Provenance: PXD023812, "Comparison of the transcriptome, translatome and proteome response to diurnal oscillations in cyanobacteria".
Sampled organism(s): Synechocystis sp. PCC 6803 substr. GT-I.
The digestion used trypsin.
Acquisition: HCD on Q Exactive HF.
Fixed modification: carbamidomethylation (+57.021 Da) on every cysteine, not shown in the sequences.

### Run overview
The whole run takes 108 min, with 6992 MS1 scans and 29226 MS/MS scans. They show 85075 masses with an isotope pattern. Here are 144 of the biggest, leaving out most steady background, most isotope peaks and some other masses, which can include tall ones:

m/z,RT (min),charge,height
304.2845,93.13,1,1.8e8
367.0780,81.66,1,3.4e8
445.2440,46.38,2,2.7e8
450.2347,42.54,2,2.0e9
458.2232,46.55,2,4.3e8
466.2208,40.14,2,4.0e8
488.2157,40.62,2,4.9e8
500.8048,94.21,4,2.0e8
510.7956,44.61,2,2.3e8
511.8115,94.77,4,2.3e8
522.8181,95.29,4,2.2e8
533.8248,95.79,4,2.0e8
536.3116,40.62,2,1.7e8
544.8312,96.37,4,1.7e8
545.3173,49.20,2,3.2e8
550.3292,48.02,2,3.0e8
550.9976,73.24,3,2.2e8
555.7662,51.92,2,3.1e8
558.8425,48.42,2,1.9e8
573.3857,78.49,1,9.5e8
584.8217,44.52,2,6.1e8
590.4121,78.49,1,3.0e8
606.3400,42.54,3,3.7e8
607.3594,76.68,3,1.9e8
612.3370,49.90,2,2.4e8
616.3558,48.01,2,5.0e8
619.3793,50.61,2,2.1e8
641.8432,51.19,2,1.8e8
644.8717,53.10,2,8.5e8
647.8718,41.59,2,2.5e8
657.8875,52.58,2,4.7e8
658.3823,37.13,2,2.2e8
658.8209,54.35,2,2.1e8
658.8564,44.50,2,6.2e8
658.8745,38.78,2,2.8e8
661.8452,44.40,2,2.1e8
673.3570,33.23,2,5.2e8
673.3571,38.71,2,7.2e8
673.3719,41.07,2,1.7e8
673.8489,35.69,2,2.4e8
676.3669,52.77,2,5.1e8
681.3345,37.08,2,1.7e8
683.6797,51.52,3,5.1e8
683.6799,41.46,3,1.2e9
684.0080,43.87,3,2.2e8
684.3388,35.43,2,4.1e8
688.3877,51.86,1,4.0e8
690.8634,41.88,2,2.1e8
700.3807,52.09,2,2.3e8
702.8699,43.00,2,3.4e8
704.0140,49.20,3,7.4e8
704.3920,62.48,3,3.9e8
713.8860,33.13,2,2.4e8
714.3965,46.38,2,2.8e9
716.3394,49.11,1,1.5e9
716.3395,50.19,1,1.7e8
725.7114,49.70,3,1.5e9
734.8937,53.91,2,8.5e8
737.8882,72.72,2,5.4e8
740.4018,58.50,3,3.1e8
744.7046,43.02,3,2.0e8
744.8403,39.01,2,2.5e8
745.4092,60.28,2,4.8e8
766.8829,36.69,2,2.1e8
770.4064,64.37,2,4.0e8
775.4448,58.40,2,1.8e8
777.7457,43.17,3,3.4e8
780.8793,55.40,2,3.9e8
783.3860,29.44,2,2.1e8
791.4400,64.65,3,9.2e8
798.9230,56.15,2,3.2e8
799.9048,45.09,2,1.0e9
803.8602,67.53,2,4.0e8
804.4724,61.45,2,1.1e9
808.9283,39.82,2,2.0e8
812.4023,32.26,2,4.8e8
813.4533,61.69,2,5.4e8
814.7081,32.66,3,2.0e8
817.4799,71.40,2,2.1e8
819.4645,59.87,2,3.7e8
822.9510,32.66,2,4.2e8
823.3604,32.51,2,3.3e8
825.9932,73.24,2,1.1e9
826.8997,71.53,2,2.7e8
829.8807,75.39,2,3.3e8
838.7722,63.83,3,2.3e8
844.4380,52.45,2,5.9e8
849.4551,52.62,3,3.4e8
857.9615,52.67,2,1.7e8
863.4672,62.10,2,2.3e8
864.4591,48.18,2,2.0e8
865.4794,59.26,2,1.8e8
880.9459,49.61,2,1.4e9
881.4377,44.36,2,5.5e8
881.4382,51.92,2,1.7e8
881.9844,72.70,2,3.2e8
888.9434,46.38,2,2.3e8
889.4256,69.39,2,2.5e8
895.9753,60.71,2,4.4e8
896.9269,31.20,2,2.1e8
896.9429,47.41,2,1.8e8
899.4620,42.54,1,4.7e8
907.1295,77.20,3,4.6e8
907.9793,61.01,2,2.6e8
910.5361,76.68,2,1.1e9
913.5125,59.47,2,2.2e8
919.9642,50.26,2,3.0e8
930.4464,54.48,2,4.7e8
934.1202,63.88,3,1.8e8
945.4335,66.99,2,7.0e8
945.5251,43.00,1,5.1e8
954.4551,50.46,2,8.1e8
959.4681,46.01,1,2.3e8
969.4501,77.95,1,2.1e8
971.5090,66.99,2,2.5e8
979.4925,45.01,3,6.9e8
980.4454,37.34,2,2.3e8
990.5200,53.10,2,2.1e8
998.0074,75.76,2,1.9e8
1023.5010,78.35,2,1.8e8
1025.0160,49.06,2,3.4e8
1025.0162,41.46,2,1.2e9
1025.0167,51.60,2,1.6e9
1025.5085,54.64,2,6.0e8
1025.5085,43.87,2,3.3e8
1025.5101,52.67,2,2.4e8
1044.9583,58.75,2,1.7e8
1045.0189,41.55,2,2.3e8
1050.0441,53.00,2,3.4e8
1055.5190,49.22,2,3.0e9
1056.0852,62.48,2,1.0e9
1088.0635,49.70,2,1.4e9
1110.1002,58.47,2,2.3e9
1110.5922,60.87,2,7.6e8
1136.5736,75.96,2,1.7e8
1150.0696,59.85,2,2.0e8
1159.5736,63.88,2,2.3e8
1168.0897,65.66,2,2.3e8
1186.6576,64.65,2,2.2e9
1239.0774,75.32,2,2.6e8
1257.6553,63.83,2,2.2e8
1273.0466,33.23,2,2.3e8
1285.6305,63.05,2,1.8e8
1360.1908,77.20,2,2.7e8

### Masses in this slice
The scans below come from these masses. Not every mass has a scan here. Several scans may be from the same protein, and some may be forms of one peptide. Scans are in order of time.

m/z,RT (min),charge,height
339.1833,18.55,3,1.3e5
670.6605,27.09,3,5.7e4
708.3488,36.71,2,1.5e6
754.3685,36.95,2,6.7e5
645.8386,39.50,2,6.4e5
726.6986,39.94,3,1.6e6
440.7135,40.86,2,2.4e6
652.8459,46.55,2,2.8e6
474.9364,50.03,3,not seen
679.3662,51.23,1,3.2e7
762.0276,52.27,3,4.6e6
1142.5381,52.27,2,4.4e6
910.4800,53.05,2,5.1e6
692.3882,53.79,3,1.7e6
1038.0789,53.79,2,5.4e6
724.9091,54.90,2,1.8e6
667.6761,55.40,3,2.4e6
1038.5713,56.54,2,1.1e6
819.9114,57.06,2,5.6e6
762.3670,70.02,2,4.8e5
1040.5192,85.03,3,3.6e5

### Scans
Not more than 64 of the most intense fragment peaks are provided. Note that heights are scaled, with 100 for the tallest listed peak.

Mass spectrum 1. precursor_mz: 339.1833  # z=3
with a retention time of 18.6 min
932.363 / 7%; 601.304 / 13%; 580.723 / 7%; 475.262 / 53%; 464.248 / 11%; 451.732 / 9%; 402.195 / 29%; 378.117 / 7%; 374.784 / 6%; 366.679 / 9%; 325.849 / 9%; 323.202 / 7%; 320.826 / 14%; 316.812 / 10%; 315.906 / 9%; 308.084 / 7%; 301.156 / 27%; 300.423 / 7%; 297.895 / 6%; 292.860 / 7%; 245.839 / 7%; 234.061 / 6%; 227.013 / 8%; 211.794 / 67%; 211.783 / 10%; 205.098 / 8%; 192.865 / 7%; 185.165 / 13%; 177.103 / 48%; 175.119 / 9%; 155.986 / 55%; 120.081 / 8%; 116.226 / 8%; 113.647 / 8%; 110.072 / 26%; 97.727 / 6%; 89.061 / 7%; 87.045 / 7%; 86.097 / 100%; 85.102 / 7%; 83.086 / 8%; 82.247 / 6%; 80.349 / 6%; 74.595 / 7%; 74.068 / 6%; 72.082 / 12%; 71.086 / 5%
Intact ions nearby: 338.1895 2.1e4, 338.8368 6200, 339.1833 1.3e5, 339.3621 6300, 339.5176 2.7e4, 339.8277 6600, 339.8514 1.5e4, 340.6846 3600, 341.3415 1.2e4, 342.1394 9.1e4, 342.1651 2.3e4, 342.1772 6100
Rank 1: IVAMHSTTR - very strong, 99%
Source protein: Small ribosomal subunit protein bS16 (rpsP, P74410)
Labelled peaks:
- 72.082: imm(V)
- 86.097: imm(L/I)
- 110.072: imm(H)
- 175.119: y1
- 185.165: a2
- 301.156: y5^2
- 366.679: y6^2
- 402.195: y7^2
- 451.732: y8^2
- 464.248: y4
- 601.304: y5

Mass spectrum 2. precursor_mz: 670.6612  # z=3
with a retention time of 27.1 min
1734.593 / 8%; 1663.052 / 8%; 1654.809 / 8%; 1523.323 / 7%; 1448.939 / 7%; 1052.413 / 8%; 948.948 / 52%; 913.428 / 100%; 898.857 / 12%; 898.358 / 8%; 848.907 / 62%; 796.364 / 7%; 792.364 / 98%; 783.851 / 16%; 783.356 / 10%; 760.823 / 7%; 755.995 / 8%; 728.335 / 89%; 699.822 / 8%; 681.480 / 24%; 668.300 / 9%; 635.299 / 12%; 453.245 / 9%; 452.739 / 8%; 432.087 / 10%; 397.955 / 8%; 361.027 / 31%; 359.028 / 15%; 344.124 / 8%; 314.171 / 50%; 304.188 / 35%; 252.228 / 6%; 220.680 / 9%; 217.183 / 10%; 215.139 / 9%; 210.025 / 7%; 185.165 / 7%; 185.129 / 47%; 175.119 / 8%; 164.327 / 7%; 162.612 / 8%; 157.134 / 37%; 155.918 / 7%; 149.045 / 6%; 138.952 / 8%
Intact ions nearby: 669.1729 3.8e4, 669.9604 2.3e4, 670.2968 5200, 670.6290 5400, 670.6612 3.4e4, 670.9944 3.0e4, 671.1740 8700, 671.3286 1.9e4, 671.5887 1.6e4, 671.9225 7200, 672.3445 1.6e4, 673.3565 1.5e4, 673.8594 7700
Rank 1: IAEIQGEYSDRPQQGYR - very strong, 99%
Source protein: CRISPR-associated helicase Cas3 (slr7010, Q6ZEI8)
Labelled peaks:
- 157.134: a2
- 175.119: y1
- 185.129: b2
- 314.171: b3
- 452.739: y7^2
- 453.245: y7^2 M+1
- 635.299: y10^2
- 699.822: y11^2
- 728.335: y12^2
- 783.356: y13-18^2
- 783.851: y13-17^2
- 792.364: y13^2
- 848.907: y14^2
- 913.428: y15^2
- 948.948: y16^2

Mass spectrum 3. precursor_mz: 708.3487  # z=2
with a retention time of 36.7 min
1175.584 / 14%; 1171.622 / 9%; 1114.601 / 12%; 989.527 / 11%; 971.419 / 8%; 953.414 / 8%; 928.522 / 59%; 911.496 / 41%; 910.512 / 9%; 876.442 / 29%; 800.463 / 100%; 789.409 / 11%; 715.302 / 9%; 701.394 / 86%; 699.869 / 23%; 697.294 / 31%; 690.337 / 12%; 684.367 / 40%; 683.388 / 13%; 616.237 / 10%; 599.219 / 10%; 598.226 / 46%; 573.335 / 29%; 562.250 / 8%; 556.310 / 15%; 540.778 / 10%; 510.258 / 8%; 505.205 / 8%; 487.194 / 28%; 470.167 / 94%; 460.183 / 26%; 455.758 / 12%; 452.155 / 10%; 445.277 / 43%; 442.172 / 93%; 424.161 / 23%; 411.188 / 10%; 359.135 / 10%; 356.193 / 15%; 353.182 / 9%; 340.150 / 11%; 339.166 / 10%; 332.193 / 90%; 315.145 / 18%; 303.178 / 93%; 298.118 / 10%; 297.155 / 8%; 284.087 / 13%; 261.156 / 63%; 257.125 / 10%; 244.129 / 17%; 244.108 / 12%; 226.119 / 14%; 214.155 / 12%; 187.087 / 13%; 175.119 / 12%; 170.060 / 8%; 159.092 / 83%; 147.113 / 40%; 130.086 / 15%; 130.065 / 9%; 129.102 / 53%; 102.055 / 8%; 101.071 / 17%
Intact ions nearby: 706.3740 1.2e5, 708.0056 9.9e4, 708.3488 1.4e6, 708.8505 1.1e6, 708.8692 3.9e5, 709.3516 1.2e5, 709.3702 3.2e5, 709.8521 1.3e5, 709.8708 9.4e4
Rank 1: EN[Deamidated]GWQVQQIANK - very strong, 98%
Source protein: Sll5034 protein (sll5034, Q6ZEU6)
Labelled peaks:
- 101.071: imm(Q)
- 102.055: a1
- 129.102: y1-18
- 130.086: y1-17
- 147.113: y1
- 159.092: imm(W)
- 244.108: int(GW)
- 244.129: y2-17
- 257.125: int(QQ)
- 261.156: y2
- 284.087: b3-18
- 315.145: int(WQ)
- 332.193: y3
- 356.193: int(QVQ)
- 359.135: int(N[Deamidated]GW)
- 445.277: y4
- 470.167: b4-18
- 487.194: int(N[Deamidated]GWQ)
- 556.310: y5-17
- 573.335: y5
- 598.226: b5-18
- 616.237: b5
- 684.367: y6-17
- 697.294: b6-18
- 701.394: y6
- 715.302: b6
- 800.463: y7
- 911.496: y8-17
- 928.522: y8
- 953.414: b8-18
- 971.419: b8
- 1114.601: y9
- 1171.622: y10

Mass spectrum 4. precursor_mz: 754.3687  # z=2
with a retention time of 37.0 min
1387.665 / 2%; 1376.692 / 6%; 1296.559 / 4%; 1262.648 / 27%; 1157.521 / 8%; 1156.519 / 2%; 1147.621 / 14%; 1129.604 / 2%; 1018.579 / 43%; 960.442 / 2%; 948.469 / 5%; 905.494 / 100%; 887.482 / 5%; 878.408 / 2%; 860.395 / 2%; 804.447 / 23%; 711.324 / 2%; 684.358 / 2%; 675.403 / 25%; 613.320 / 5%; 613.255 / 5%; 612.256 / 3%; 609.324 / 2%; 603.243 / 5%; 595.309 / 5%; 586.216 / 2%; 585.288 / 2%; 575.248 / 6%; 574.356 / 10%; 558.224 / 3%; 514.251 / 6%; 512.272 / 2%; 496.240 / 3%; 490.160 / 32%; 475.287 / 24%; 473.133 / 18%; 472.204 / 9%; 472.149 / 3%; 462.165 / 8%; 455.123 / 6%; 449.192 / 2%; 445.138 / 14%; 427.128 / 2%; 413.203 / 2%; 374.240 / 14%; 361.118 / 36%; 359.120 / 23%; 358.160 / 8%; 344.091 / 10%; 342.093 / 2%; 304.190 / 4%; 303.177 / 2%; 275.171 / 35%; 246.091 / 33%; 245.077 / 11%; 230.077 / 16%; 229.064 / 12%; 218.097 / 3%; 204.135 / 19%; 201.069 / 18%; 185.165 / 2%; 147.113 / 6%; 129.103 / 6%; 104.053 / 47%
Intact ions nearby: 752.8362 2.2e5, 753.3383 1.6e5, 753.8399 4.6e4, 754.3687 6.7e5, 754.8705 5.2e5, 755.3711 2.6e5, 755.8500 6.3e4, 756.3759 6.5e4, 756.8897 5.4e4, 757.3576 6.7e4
Rank 1: MNDEITETVTVAGK - very strong, 99%
Source protein: Diaminopimelate decarboxylase (lysA, Q55484)
Labelled peaks:
- 104.053: imm(M)
- 129.103: y1-18
- 147.113: y1
- 204.135: y2
- 218.097: a2
- 229.064: b2-17
- 230.077: int(ND)
- 245.077: int(DE)
- 246.091: b2
- 275.171: y3
- 344.091: b3-17
- 358.160: int(DEI)
- 359.120: int(NDE)
- 361.118: b3
- 374.240: y4
- 462.165: a4
- 472.149: b4-18
- 472.204: int(NDEI)
- 473.133: b4-17
- 475.287: y5
- 490.160: b4
- 574.356: y6
- 575.248: a5
- 586.216: b5-17
- 603.243: b5
- 675.403: y7
- 804.447: y8
- 887.482: y9-18
- 905.494: y9
- 1018.579: y10
- 1129.604: y11-18
- 1147.621: y11
- 1262.648: y12
- 1376.692: y13

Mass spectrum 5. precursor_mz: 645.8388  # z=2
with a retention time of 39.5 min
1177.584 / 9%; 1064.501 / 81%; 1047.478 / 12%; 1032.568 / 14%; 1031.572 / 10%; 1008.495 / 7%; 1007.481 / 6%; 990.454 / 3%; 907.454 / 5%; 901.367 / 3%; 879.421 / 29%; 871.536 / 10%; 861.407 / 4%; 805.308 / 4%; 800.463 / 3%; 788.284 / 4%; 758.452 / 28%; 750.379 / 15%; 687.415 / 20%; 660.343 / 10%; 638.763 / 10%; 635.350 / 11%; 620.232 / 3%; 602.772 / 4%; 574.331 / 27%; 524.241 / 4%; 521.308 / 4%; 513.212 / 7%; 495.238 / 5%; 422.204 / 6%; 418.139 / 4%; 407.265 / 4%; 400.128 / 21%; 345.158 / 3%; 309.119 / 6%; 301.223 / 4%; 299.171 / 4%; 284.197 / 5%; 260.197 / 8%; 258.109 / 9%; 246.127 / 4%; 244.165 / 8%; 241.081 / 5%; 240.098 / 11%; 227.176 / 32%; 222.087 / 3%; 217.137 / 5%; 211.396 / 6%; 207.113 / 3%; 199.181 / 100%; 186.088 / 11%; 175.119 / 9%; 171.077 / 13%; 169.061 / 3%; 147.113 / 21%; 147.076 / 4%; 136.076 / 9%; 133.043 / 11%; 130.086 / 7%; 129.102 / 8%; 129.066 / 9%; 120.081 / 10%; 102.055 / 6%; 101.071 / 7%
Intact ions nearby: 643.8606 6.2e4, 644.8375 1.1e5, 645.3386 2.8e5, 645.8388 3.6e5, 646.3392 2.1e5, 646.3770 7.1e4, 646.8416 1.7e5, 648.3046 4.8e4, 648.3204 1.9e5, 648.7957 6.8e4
Rank 1: LLGQEDNNFIK - very strong, 99%
Source protein: Bifunctional protein ThiO/ThiG (thiO/thiG, Q55710)
Labelled peaks:
- 101.071: imm(Q)
- 102.055: imm(E)
- 120.081: imm(F)
- 129.102: y1-18
- 130.086: y1-17
- 147.113: y1
- 186.088: int(GQ)
- 199.181: a2
- 227.176: b2
- 240.098: int(QE-18)
- 258.109: int(QE)
- 260.197: y2
- 284.197: b3
- 299.171: int(LGQ)
- 407.265: y3
- 495.238: y8-18^2
- 521.308: y4
- 524.241: y9-17^2
- 635.350: y5
- 750.379: y6
- 861.407: y7-18
- 879.421: y7
- 990.454: y8-17
- 1007.481: y8
- 1047.478: y9-17
- 1064.501: y9
- 1177.584: y10

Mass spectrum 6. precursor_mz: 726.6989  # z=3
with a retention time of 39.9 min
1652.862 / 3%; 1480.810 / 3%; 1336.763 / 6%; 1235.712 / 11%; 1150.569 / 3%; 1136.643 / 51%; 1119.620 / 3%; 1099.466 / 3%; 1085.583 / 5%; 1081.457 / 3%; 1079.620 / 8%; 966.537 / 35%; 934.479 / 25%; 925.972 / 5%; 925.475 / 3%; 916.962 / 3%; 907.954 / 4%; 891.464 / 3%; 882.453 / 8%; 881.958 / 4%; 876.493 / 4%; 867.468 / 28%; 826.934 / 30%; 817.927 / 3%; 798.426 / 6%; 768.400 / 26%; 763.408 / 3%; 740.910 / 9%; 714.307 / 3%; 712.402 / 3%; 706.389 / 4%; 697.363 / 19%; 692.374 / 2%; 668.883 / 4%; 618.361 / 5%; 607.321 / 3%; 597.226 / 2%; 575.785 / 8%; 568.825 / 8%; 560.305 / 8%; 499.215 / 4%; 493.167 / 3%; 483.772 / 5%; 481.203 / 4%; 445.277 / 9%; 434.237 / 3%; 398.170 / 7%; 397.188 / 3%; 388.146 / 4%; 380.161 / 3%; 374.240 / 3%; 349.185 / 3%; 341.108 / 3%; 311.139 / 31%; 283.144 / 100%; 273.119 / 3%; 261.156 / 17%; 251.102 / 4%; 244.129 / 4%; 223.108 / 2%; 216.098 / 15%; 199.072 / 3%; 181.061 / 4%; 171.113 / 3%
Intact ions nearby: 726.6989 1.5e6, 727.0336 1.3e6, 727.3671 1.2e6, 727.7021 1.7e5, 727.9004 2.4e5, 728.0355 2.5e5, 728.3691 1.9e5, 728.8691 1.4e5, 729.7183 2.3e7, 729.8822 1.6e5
Rank 1: FYSQGDGSTVGIVVAHDAINK - very strong, 99%
Source protein: Phosphoglycerate mutase (gpmB, P72649)
Labelled peaks:
- 171.113: int(GI)
- 216.098: int(SQ)
- 223.108: int(YS-28)
- 244.129: y2-17
- 251.102: int(YS)
- 261.156: y2
- 273.119: int(SQG)
- 283.144: a2
- 311.139: b2
- 349.185: y6^2
- 374.240: y3
- 380.161: b3-18
- 388.146: int(SQGD)
- 398.170: b3
- 434.237: y8^2
- 445.277: y4
- 483.772: y9^2
- 560.305: y5
- 568.825: y11^2
- 618.361: y12^2
- 668.883: y13^2
- 697.363: y6
- 712.402: y14^2
- 740.910: y15^2
- 768.400: y7
- 798.426: y16^2
- 817.927: y17-18^2
- 826.934: y17^2
- 867.468: y8
- 881.958: y18-18^2
- 882.453: y18-17^2
- 925.475: y19-18^2
- 925.972: y19-17^2
- 934.479: y19^2
- 966.537: y9
- 1079.620: y10
- 1081.457: b11-18
- 1099.466: b11
- 1119.620: y11-17
- 1136.643: y11
- 1235.712: y12
- 1336.763: y13
- 1480.810: y15
- 1652.862: y17

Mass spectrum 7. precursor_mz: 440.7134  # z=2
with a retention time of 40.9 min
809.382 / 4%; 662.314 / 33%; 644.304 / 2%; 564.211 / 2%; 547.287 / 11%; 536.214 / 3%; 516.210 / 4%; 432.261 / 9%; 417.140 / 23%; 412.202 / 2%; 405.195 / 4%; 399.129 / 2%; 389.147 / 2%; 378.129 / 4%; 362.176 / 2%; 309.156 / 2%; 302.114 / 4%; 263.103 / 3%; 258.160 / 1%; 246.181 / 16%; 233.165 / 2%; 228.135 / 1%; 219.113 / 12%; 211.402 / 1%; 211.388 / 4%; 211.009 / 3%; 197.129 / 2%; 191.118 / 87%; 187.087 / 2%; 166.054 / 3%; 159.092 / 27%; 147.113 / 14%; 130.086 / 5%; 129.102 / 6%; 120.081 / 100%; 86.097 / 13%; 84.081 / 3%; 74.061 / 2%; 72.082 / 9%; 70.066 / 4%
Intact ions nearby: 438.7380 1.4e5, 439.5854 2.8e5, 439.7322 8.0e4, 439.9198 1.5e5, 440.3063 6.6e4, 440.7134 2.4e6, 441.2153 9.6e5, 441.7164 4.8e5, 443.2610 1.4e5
Rank 1: AFDDWVK - very strong, 99%
Source protein: Poly(3-hydroxyalkanoate) polymerase subunit PhaE (phaE, P73389)
Labelled peaks:
- 72.082: imm(V)
- 84.081: imm(K-17)
- 120.081: imm(F)
- 129.102: y1-18
- 130.086: y1-17
- 147.113: y1
- 159.092: imm(W)
- 191.118: a2
- 219.113: b2
- 246.181: y2
- 263.103: int(FD)
- 302.114: int(DW)
- 378.129: int(FDD)
- 405.195: y6^2
- 417.140: int(DDW)
- 432.261: y3
- 516.210: int(DDWV)
- 547.287: y4
- 564.211: int(FDDW)
- 644.304: y5-18
- 662.314: y5
- 809.382: y6

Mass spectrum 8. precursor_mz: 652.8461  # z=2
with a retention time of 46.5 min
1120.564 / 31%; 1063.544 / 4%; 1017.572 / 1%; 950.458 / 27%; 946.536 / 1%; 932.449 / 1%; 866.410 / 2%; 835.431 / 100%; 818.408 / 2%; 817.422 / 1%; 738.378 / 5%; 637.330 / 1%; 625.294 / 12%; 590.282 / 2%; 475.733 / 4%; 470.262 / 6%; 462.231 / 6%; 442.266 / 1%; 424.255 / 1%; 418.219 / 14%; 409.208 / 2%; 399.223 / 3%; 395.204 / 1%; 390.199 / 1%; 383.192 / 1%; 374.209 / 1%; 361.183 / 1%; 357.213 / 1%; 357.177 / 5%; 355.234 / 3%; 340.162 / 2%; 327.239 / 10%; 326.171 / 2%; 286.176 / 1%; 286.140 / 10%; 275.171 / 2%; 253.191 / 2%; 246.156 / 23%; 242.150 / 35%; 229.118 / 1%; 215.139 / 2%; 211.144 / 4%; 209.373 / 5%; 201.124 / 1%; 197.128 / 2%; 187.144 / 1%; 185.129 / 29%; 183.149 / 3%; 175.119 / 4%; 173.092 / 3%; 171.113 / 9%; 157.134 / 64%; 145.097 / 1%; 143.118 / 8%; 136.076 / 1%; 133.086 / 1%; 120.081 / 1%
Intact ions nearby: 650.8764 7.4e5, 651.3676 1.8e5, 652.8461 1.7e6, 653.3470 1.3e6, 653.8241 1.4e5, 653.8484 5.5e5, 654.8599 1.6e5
Rank 1: AIGLDPLYTDAR - very strong, 99%
Source protein: Ribonucleoside-diphosphate reductase subunit beta (slr0591, P74732)
Labelled peaks:
- 136.076: imm(Y)
- 143.118: int(IG-28)
- 157.134: a2
- 171.113: int(IG)
- 175.119: y1
- 183.149: int(PL-28)
- 185.129: b2
- 201.124: int(LD-28)
- 211.144: int(PL)
- 229.118: int(LD)
- 242.150: b3
- 246.156: y2
- 286.140: int(GLD)
- 326.171: int(LDP)
- 327.239: a4
- 355.234: b4
- 361.183: y3
- 374.209: int(PLY)
- 383.192: int(GLDP)
- 399.223: int(IGLD)
- 418.219: y7^2
- 442.266: a5
- 462.231: y4
- 470.262: b5
- 475.733: y8^2
- 590.282: int(PLYTD)
- 625.294: y5
- 738.378: y6
- 817.422: y7-18
- 818.408: y7-17
- 835.431: y7
- 932.449: y8-18
- 950.458: y8
- 1063.544: y9
- 1120.564: y10

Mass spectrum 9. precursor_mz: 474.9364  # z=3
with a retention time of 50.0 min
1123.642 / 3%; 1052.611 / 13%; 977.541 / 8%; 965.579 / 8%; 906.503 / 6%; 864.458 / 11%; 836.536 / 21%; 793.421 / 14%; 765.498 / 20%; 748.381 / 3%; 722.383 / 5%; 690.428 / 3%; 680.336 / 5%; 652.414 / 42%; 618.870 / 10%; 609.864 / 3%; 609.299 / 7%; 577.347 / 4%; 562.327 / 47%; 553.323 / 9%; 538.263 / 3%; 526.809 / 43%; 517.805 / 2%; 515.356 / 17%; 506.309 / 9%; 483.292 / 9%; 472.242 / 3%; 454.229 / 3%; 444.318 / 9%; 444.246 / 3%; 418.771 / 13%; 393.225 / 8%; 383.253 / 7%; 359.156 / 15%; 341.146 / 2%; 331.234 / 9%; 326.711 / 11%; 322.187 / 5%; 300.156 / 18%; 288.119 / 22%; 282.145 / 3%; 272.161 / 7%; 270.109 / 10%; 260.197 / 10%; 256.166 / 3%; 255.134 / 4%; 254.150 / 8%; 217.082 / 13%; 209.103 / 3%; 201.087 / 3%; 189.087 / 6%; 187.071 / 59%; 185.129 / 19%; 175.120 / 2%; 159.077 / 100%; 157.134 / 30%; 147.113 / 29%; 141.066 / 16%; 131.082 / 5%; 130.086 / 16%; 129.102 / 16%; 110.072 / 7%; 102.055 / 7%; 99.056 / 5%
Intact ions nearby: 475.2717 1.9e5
Rank 1: DALASEAIHALALK - very strong, 99%
Source protein: Uncharacterized protein ssr3122 (ssr3122, P73055)
Labelled peaks:
- 102.055: imm(E)
- 110.072: imm(H)
- 129.102: y1-18
- 130.086: y1-17
- 147.113: y1
- 157.134: int(AL-28)
- 159.077: a2
- 185.129: int(AL)
- 187.071: b2
- 189.087: int(SE-28)
- 201.087: int(EA)
- 209.103: int(HA)
- 217.082: int(SE)
- 256.166: int(ALA)
- 260.197: y2
- 270.109: int(ASE-18)
- 272.161: a3
- 282.145: b3-18
- 288.119: int(ASE)
- 300.156: b3
- 322.187: int(AIH)
- 326.711: y6^2
- 331.234: y3
- 359.156: int(ASEA)
- 383.253: y7^2
- 393.225: int(AIHA)
- 418.771: y8^2
- 444.318: y4
- 483.292: y9^2
- 515.356: y5
- 517.805: y10-18^2
- 526.809: y10^2
- 553.323: y11-18^2
- 562.327: y11^2
- 609.864: y12-18^2
- 618.870: y12^2
- 652.414: y6
- 765.498: y7
- 836.536: y8
- 965.579: y9
- 1052.611: y10
- 1123.642: y11

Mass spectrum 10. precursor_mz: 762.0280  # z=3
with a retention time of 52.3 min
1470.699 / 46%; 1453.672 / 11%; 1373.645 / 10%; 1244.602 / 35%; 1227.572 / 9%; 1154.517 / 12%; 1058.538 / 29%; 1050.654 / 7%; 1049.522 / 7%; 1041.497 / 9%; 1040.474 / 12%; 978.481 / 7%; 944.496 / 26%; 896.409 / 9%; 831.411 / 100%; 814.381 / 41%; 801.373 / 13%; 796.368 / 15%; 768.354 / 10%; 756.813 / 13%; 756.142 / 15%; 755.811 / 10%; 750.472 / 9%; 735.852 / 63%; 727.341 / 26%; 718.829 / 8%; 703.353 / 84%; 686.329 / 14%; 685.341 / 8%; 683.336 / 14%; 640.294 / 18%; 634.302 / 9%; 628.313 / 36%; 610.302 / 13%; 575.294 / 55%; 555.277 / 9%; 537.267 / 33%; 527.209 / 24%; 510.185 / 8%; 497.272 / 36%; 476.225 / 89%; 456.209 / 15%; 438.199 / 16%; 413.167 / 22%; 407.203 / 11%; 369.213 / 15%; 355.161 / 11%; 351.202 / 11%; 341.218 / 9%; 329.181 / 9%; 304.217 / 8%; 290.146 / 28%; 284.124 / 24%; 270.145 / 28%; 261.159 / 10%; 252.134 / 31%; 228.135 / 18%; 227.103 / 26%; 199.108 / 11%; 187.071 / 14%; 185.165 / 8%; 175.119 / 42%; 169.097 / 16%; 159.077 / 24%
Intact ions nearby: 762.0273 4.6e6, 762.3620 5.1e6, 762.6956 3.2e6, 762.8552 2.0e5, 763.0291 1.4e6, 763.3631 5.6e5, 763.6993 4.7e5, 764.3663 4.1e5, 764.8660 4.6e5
Rank 1: DAPATVQMPEGENLQQVWDR - very strong, 99%
Source protein: Phosphoglycerate mutase (gpmB, P72649)
Labelled peaks:
- 159.077: a2
- 169.097: int(AP)
- 175.119: y1
- 187.071: b2
- 199.108: int(PE-28)
- 227.103: int(PE)
- 228.135: int(VQ)
- 252.134: int(PAT-18)
- 270.145: int(PAT)
- 284.124: b3
- 290.146: y2
- 329.181: int(TVQ)
- 355.161: b4
- 369.213: int(PATV)
- 407.203: y6-18^2
- 413.167: int(PEGE)
- 438.199: b5-18
- 456.209: b5
- 476.225: y3
- 497.272: int(PATVQ)
- 527.209: int(PEGEN)
- 537.267: b6-18
- 555.277: b6
- 575.294: y4
- 628.313: int(PATVQM)
- 640.294: int(PEGENL)
- 683.336: b7
- 685.341: y5-18
- 686.329: y5-17
- 703.353: y5
- 727.341: y12-17^2
- 735.852: y12^2
- 796.368: b8-18
- 801.373: y13^2
- 814.381: b8
- 831.411: y6
- 944.496: y7
- 1040.474: b10
- 1058.538: y8
- 1227.572: y10-17
- 1244.602: y10
- 1373.645: y11
- 1453.672: b14
- 1470.699: y12

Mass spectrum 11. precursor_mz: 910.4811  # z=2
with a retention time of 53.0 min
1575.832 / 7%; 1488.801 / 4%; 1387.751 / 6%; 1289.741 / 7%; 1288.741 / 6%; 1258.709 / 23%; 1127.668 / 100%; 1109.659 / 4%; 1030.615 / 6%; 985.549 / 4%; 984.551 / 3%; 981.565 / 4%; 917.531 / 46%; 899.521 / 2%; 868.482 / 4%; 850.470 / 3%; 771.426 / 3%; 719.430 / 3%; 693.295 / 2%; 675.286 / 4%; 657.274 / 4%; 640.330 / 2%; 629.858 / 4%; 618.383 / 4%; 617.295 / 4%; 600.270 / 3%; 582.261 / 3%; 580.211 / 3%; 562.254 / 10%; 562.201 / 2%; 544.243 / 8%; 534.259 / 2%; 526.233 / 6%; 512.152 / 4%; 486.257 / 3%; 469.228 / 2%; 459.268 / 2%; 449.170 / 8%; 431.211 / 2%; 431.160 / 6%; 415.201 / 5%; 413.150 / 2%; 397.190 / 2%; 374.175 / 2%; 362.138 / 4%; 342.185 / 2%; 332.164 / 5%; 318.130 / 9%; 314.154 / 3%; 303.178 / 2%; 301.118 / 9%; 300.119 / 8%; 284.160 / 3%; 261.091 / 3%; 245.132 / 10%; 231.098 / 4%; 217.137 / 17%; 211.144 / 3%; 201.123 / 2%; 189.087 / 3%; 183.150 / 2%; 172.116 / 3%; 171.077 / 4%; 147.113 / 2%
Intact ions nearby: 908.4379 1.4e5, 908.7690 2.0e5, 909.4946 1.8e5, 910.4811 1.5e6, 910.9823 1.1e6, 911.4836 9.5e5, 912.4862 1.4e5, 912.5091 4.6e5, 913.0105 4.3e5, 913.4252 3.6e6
Rank 1: MLSTEMPLPTTGSTLLK - very strong, 99%
Source protein: Diaminopimelate decarboxylase (lysA, Q55484)
Labelled peaks:
- 147.113: y1
- 171.077: int(ST-18)
- 183.150: int(PL-28)
- 189.087: int(ST)
- 201.123: int(LS)
- 211.144: int(PL)
- 217.137: a2
- 231.098: int(TE)
- 245.132: b2
- 261.091: int(EM)
- 300.119: int(STE-18)
- 314.154: b3-18
- 318.130: int(STE)
- 332.164: b3
- 342.185: int(MPL)
- 362.138: int(TEM)
- 415.201: b4-18
- 431.211: int(LSTE)
- 449.170: int(STEM)
- 459.268: y9^2
- 534.259: a5
- 544.243: b5-18
- 562.254: b5
- 618.383: y6
- 629.858: y12^2
- 675.286: b6-18
- 693.295: b6
- 719.430: y7
- 899.521: y9-18
- 917.531: y9
- 1030.615: y10
- 1109.659: y11-18
- 1127.668: y11
- 1258.709: y12
- 1387.751: y13
- 1488.801: y14
- 1575.832: y15

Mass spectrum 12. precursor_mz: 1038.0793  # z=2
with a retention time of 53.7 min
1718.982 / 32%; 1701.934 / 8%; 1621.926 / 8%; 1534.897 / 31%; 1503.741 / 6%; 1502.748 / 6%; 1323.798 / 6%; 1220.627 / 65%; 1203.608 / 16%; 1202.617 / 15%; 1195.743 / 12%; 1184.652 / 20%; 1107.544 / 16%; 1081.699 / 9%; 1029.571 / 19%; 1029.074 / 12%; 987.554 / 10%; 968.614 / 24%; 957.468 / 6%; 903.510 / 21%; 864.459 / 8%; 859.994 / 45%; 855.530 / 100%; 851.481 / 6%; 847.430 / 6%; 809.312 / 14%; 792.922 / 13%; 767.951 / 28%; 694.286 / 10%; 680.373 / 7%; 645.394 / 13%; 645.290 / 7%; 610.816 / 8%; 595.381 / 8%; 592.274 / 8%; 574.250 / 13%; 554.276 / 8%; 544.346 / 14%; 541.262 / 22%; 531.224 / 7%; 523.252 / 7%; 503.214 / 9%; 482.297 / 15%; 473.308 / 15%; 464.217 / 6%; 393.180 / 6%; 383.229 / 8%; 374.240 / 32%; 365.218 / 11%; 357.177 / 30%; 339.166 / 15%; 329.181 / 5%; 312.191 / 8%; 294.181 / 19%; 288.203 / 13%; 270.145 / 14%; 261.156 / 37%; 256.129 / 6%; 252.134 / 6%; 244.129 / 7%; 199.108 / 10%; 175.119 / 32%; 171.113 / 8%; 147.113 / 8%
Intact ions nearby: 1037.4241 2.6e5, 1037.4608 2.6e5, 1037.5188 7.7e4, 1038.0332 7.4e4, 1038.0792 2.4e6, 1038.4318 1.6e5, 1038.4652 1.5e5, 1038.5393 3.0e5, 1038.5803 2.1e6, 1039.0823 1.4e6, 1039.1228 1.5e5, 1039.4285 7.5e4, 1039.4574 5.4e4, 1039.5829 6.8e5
Rank 1: TPASPSPNQNLLPLTAVINK - very strong, 99%
Source protein: Diaminopimelate decarboxylase (lysA, Q55484)
Labelled peaks:
- 147.113: y1
- 171.113: a2
- 199.108: b2
- 244.129: y2-17
- 252.134: b3-18
- 256.129: int(PAS)
- 261.156: y2
- 270.145: b3
- 294.181: int(PLT-18)
- 312.191: int(PLT)
- 329.181: a4
- 339.166: b4-18
- 357.177: b4
- 374.240: y3
- 383.229: int(PLTA)
- 473.308: y4
- 482.297: int(PLTAV)
- 523.252: b6-18
- 541.262: b6
- 544.346: y5
- 595.381: int(PLTAVI)
- 645.394: y6
- 680.373: int(PNQNLL)
- 767.951: y14^2
- 851.481: y16-17^2
- 855.530: y8
- 859.994: y16^2
- 903.510: y17^2
- 968.614: y9
- 987.554: y19^2
- 1029.074: precursor-18^2
- 1029.571: precursor-17^2
- 1081.699: y10
- 1107.544: b11
- 1195.743: y11
- 1202.617: b12-18
- 1203.608: b12-17
- 1220.627: b12
- 1323.798: y12
- 1534.897: y14
- 1621.926: y15
- 1718.982: y16

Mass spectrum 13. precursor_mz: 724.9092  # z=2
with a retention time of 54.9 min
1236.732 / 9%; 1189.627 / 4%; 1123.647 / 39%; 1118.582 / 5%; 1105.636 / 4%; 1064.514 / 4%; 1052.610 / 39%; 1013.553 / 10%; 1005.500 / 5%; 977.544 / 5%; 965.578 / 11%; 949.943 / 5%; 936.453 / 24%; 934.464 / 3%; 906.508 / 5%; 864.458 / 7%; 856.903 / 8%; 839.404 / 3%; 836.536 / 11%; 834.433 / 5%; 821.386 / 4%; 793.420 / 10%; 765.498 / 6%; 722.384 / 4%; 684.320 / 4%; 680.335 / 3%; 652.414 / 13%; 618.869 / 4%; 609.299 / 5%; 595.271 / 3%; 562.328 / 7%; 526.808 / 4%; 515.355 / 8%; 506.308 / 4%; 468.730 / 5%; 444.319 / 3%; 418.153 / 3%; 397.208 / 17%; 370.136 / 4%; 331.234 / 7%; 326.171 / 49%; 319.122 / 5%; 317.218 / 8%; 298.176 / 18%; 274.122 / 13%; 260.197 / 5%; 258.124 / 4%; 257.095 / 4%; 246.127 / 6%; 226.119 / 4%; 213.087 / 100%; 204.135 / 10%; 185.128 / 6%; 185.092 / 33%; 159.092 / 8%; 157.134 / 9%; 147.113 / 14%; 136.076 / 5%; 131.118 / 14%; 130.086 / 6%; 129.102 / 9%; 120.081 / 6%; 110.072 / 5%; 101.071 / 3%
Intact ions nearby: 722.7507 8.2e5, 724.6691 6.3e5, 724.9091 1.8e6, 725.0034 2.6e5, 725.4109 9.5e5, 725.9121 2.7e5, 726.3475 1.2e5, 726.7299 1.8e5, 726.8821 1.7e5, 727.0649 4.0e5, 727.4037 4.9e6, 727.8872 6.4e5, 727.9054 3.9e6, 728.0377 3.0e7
Relative to scan 9, this peptide measures about 26.02 Da heavier. Recurring here: scan 9's y7, y8, y9, y10, y10^2, y11, y11^2 and y12^2. Shifted by that mass: scan 9's b2 to 213.087, b3 to 326.171.
Rank 1: [Delta:H(2)C(2)]-DALASEAIHALALK - moderate, 80%; alternatively something else - very weak, 20%
Source protein: Uncharacterized protein ssr3122 (ssr3122, P73055), if the peptide is right
Labelled peaks:
- 110.072: imm(H)
- 129.102: y1-18
- 130.086: y1-17
- 147.113: y1
- 157.134: int(AL-28)
- 185.092: a2
- 185.128: int(AL)
- 213.087: b2
- 260.197: y2
- 298.176: a3
- 326.171: b3
- 331.234: y3
- 397.208: b4
- 444.319: y4
- 515.355: y5
- 526.808: y10^2
- 562.328: y11^2
- 595.271: b6-18
- 618.869: y12^2
- 652.414: y6
- 684.320: b7
- 765.498: y7
- 836.536: y8
- 934.464: b9
- 965.578: y9
- 1005.500: b10
- 1052.610: y10
- 1105.636: y11-18
- 1118.582: b11
- 1123.647: y11
- 1189.627: b12
- 1236.732: y12

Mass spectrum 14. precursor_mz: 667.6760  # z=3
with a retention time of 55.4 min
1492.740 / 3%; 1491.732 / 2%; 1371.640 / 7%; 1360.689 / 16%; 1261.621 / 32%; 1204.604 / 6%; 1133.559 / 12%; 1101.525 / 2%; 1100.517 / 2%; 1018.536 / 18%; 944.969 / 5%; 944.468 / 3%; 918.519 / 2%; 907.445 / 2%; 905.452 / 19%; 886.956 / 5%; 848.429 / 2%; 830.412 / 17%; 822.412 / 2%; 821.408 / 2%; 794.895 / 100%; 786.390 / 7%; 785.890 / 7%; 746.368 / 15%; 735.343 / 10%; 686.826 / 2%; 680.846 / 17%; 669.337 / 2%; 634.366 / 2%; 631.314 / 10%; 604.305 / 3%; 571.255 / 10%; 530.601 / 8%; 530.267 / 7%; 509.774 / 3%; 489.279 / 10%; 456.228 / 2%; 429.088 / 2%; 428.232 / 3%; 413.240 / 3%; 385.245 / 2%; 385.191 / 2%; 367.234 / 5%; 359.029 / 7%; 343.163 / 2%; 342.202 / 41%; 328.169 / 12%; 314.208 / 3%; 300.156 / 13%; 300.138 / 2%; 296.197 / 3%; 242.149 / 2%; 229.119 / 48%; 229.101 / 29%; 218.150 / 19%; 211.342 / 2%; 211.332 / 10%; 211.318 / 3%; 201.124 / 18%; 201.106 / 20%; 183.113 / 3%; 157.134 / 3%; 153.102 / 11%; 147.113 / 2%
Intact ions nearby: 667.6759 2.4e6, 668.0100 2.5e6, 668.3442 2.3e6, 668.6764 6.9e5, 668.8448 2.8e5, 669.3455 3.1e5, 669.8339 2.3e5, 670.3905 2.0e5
Rank 1: IDLAPMVGADLGIMDRDAK - very strong, 99%
Source protein: Urease accessory protein UreG (ureG, P72955)
Labelled peaks:
- 147.113: y1
- 201.106: int(PM-28)
- 201.124: a2
- 218.150: y2
- 229.101: int(PM)
- 229.119: b2
- 300.138: int(APM)
- 300.156: int(DLA)
- 314.208: a3
- 328.169: int(PMV)
- 342.202: b3
- 343.163: int(VGAD)
- 385.191: int(PMVG)
- 385.245: a4
- 413.240: b4
- 456.228: int(PMVGA)
- 489.279: y4
- 509.774: y9^2
- 571.255: int(PMVGAD)
- 604.305: y5
- 631.314: y12^2
- 680.846: y13^2
- 735.343: y6
- 746.368: y14^2
- 785.890: y15-18^2
- 786.390: y15-18^2 M+1
- 794.895: y15^2
- 821.408: y16-18^2
- 830.412: y16^2
- 848.429: y7
- 886.956: y17^2
- 905.452: y8
- 944.468: y18^2
- 944.969: y18^2 M+1
- 1018.536: y9
- 1133.559: y10
- 1204.604: y11
- 1261.621: y12
- 1360.689: y13
- 1491.732: y14
- 1492.740: y14 M+1

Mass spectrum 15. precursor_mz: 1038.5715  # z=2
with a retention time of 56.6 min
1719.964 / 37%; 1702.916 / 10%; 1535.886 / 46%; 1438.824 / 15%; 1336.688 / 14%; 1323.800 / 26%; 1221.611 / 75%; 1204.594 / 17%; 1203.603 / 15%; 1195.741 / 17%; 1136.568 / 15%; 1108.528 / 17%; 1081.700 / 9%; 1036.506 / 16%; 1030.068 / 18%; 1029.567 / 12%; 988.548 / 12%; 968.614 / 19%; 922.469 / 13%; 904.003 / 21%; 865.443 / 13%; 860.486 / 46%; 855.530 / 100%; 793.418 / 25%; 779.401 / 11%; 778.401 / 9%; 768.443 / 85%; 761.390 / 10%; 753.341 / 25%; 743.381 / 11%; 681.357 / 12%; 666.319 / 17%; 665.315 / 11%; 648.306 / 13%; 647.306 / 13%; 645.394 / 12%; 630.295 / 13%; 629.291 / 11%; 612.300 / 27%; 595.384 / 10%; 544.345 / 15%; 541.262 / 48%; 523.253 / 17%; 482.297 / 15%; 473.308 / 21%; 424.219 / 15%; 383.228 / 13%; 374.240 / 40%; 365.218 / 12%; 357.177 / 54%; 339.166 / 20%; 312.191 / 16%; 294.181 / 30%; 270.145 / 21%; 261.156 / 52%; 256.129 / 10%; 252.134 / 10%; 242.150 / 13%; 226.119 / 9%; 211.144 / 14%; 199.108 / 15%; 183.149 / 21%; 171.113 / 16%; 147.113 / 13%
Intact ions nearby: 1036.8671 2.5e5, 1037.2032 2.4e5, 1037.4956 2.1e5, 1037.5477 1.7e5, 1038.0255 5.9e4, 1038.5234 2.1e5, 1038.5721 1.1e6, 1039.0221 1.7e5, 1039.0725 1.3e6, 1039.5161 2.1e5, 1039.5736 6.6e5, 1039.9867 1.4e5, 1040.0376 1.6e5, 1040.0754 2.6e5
Against scan 12, the neutral mass is about 0.98 Da heavier. The peaks in common include scan 12's y4, y5, y6, y8, y9, y10, y11 and y12. Shifted by that mass, divided by the ion's charge: scan 12's b11 to 1108.528, b12 to 1221.611, y14 to 1535.886, y14^2 to 768.443, y16 to 1719.964.
Rank 1: TPASPSPN[Deamidated]QNLLPLTAVINK - very strong, 98%
Source protein: Diaminopimelate decarboxylase (lysA, Q55484)
Labelled peaks:
- 147.113: y1
- 171.113: a2
- 183.149: int(LP-28)
- 199.108: b2
- 211.144: int(LP)
- 242.150: a3
- 252.134: b3-18
- 256.129: int(PAS)
- 261.156: y2
- 270.145: b3
- 294.181: int(PLT-18)
- 312.191: int(PLT)
- 339.166: b4-18
- 357.177: b4
- 374.240: y3
- 383.228: int(PLTA)
- 473.308: y4
- 482.297: int(PLTAV)
- 523.253: b6-18
- 541.262: b6
- 544.345: y5
- 595.384: int(PLTAVI)
- 645.394: y6
- 681.357: int(PN[Deamidated]QNLL)
- 753.341: b8
- 768.443: y14^2
- 855.530: y8
- 860.486: y16^2
- 904.003: y17^2
- 968.614: y9
- 1029.567: precursor-18^2
- 1030.068: precursor-18^2 M+1
- 1081.700: y10
- 1108.528: b11
- 1195.741: y11
- 1203.603: b12-18
- 1204.594: b12-17
- 1221.611: b12
- 1323.800: y12
- 1438.824: y13
- 1535.886: y14
- 1702.916: b17
- 1719.964: y16

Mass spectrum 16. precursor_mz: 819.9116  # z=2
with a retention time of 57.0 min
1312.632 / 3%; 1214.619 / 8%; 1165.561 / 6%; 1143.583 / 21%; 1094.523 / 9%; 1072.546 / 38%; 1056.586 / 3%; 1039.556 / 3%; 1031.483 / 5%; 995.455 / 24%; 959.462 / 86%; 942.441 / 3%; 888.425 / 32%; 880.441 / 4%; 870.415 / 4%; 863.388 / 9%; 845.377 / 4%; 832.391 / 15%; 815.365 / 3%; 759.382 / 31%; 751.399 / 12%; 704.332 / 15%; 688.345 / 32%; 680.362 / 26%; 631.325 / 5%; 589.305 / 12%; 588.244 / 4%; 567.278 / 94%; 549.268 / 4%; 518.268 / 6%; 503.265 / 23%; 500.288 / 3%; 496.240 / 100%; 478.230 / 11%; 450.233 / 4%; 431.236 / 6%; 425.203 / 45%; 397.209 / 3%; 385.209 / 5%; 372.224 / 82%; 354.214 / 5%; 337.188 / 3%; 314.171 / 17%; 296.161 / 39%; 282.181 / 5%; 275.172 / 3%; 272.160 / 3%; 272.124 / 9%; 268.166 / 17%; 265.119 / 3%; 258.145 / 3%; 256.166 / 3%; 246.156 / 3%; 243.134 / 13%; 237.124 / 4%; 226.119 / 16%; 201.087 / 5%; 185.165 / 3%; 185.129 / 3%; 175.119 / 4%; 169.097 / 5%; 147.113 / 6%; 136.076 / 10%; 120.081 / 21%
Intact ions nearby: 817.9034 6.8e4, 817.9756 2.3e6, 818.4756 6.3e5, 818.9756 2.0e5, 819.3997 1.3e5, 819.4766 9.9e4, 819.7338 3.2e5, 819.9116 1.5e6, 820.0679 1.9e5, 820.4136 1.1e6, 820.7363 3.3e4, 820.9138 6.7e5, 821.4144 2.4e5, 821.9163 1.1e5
Rank 1: [Gln->pyro-Glu]-QAIEAAIAEAGQMPQK - very strong, 99%
Source protein: Sll2002 protein (sll2002, P73680)
Labelled peaks:
- 147.113: y1
- 185.129: int(AI)
- 201.087: int(EA)
- 226.119: int(PQ)
- 243.134: int(IE)
- 256.166: int(AAI)
- 258.145: y2-17
- 268.166: a3
- 272.124: int(EAA)
- 275.172: y2
- 296.161: b3
- 314.171: int(AIE)
- 354.214: y3-18
- 372.224: y3
- 385.209: int(AIEA)
- 397.209: a4
- 425.203: b4
- 478.230: b5-18
- 496.240: b5
- 503.265: y4
- 549.268: b6-18
- 567.278: b6
- 631.325: y5
- 680.362: b7
- 688.345: y6
- 751.399: b8
- 759.382: y7
- 870.415: y8-18
- 880.441: b9
- 888.425: y8
- 942.441: y9-17
- 959.462: y9
- 1072.546: y10
- 1143.583: y11
- 1214.619: y12

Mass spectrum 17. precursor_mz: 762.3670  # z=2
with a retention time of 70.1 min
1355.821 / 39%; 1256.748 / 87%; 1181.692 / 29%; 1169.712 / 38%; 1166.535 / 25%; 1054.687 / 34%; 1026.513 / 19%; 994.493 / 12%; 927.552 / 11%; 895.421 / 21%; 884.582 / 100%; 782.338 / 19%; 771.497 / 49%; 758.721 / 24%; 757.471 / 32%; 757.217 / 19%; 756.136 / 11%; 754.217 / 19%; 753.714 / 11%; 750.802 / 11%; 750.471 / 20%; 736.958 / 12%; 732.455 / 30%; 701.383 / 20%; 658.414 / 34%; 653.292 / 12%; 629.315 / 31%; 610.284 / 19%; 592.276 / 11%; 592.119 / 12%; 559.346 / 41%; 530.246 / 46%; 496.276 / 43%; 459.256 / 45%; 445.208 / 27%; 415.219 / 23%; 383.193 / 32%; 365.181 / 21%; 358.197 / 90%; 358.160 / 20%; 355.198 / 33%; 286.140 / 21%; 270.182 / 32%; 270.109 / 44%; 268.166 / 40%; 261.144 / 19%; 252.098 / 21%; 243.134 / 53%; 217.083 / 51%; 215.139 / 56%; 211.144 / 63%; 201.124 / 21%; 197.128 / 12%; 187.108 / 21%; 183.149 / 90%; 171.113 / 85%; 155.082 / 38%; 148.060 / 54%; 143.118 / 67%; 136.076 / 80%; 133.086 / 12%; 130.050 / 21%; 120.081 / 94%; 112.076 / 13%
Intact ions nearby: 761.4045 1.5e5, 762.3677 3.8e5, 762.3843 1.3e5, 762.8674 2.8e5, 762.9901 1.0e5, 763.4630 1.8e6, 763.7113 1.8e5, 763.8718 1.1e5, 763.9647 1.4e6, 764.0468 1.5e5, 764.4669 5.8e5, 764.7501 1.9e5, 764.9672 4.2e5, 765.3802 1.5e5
Rank 1: EIYGFN[Deamidated]GLVN[Deamidated]GPLE - strong, 95%
Source protein: Urease subunit beta (ureB, P74386)
Labelled peaks:
- 120.081: imm(F)
- 130.050: y1-18
- 136.076: imm(Y)
- 148.060: y1
- 215.139: a2
- 243.134: b2
- 261.144: y2
- 268.166: int(GPL)
- 270.109: int(N[Deamidated]GP)
- 270.182: int(GLV)
- 286.140: int(N[Deamidated]GL)
- 358.197: y3
- 383.193: int(N[Deamidated]GPL)
- 415.219: y4
- 445.208: b4-18
- 530.246: y5
- 592.276: b5-18
- 610.284: b5
- 629.315: y6
- 782.338: b7
- 895.421: b8
- 994.493: b9
- 1166.535: b11

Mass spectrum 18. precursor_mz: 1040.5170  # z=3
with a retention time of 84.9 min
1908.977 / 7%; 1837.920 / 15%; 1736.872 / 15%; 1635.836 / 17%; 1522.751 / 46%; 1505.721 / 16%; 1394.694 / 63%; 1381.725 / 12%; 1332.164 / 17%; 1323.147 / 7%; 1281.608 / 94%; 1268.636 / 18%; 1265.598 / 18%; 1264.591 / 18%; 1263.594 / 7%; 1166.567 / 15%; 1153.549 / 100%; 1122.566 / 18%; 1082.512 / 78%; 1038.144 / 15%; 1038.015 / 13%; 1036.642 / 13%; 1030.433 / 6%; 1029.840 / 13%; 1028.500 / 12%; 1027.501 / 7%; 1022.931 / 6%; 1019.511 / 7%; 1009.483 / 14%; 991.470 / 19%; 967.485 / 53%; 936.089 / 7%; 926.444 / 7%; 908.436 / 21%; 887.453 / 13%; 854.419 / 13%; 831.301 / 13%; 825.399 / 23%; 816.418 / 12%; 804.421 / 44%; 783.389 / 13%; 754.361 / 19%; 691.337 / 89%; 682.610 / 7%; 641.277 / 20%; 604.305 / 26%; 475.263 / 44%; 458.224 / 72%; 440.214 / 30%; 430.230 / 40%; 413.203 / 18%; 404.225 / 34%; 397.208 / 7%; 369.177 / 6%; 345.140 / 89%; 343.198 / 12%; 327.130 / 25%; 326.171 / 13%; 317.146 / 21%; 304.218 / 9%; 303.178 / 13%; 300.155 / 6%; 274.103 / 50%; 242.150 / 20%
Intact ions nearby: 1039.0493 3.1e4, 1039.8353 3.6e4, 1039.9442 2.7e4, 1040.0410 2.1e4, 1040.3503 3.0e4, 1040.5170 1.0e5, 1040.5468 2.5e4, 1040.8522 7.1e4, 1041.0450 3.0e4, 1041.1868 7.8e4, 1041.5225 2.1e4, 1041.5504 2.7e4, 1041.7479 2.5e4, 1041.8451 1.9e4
Rank 1: SADALPDLAEDLATTLQLQADYLSEATQR - very strong, 99%
Source protein: Sll0268 protein (sll0268, P74399)
Labelled peaks:
- 242.150: int(LQ)
- 274.103: b3
- 300.155: int(DAL)
- 303.178: y2
- 317.146: a4
- 326.171: int(LPD)
- 327.130: b4-18
- 343.198: int(TLQ)
- 345.140: b4
- 397.208: int(DALP)
- 404.225: y3
- 430.230: a5
- 440.214: b5-18
- 458.224: b5
- 475.263: y4
- 604.305: y5
- 641.277: int(PDLAED)
- 691.337: y6
- 783.389: b8
- 804.421: y7
- 854.419: b9
- 967.485: y8
- 1082.512: y9
- 1153.549: y10
- 1263.594: y11-18
- 1281.608: y11
- 1323.147: y24-17^2
- 1394.694: y12
- 1505.721: y13-17
- 1522.751: y13
- 1635.836: y14
- 1736.872: y15
- 1837.920: y16
- 1908.977: y17

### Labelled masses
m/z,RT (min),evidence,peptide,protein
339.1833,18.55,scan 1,IVAMHSTTR,rpsP
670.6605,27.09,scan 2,IAEIQGEYSDRPQQGYR,CRISPR-associated helicase Cas3 (Q6ZEI8)
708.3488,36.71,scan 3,EN[Deamidated]GWQVQQIANK,Sll5034 protein (Q6ZEU6)
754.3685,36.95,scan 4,MNDEITETVTVAGK,lysA
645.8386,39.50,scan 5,LLGQEDNNFIK,thiO/thiG
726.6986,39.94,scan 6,FYSQGDGSTVGIVVAHDAINK,gpmB
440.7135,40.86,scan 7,AFDDWVK,phaE
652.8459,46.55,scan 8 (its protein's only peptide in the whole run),AIGLDPLYTDAR,Ribonucleoside-diphosphate reductase subunit beta (P74732) (rests on one peptide)
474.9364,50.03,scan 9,DALASEAIHALALK,ssr3122
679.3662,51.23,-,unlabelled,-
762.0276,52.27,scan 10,DAPATVQMPEGENLQQVWDR,gpmB
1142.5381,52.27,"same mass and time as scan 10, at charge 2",DAPATVQMPEGENLQQVWDR,gpmB
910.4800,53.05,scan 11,MLSTEMPLPTTGSTLLK,lysA
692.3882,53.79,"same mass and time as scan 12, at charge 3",TPASPSPNQNLLPLTAVINK,lysA
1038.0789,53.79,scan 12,TPASPSPNQNLLPLTAVINK,lysA
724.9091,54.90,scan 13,[Delta:H(2)C(2)]-DALASEAIHALALK (uncertain),"ssr3122, if the peptide is right"
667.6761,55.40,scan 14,IDLAPMVGADLGIMDRDAK,ureG
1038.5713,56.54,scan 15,TPASPSPN[Deamidated]QNLLPLTAVINK,lysA
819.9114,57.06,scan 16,[Gln->pyro-Glu]-QAIEAAIAEAGQMPQK,Sll2002 protein (P73680)
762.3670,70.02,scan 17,EIYGFN[Deamidated]GLVN[Deamidated]GPLE,ureB
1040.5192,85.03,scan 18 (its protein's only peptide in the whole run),SADALPDLAEDLATTLQLQADYLSEATQR,Sll0268 protein (P74399) (rests on one peptide)

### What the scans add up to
- Scans 4, 11, 12 and 15: 3 peptides of Diaminopimelate decarboxylase (lysA, Q55484). These scans cover residues 1-37 and 377-390 of its 469 residues.
- Scans 6 and 10: 2 peptides of Phosphoglycerate mutase (gpmB, P72649). These scans cover residues 239-258 and 269-289 of its 349 residues.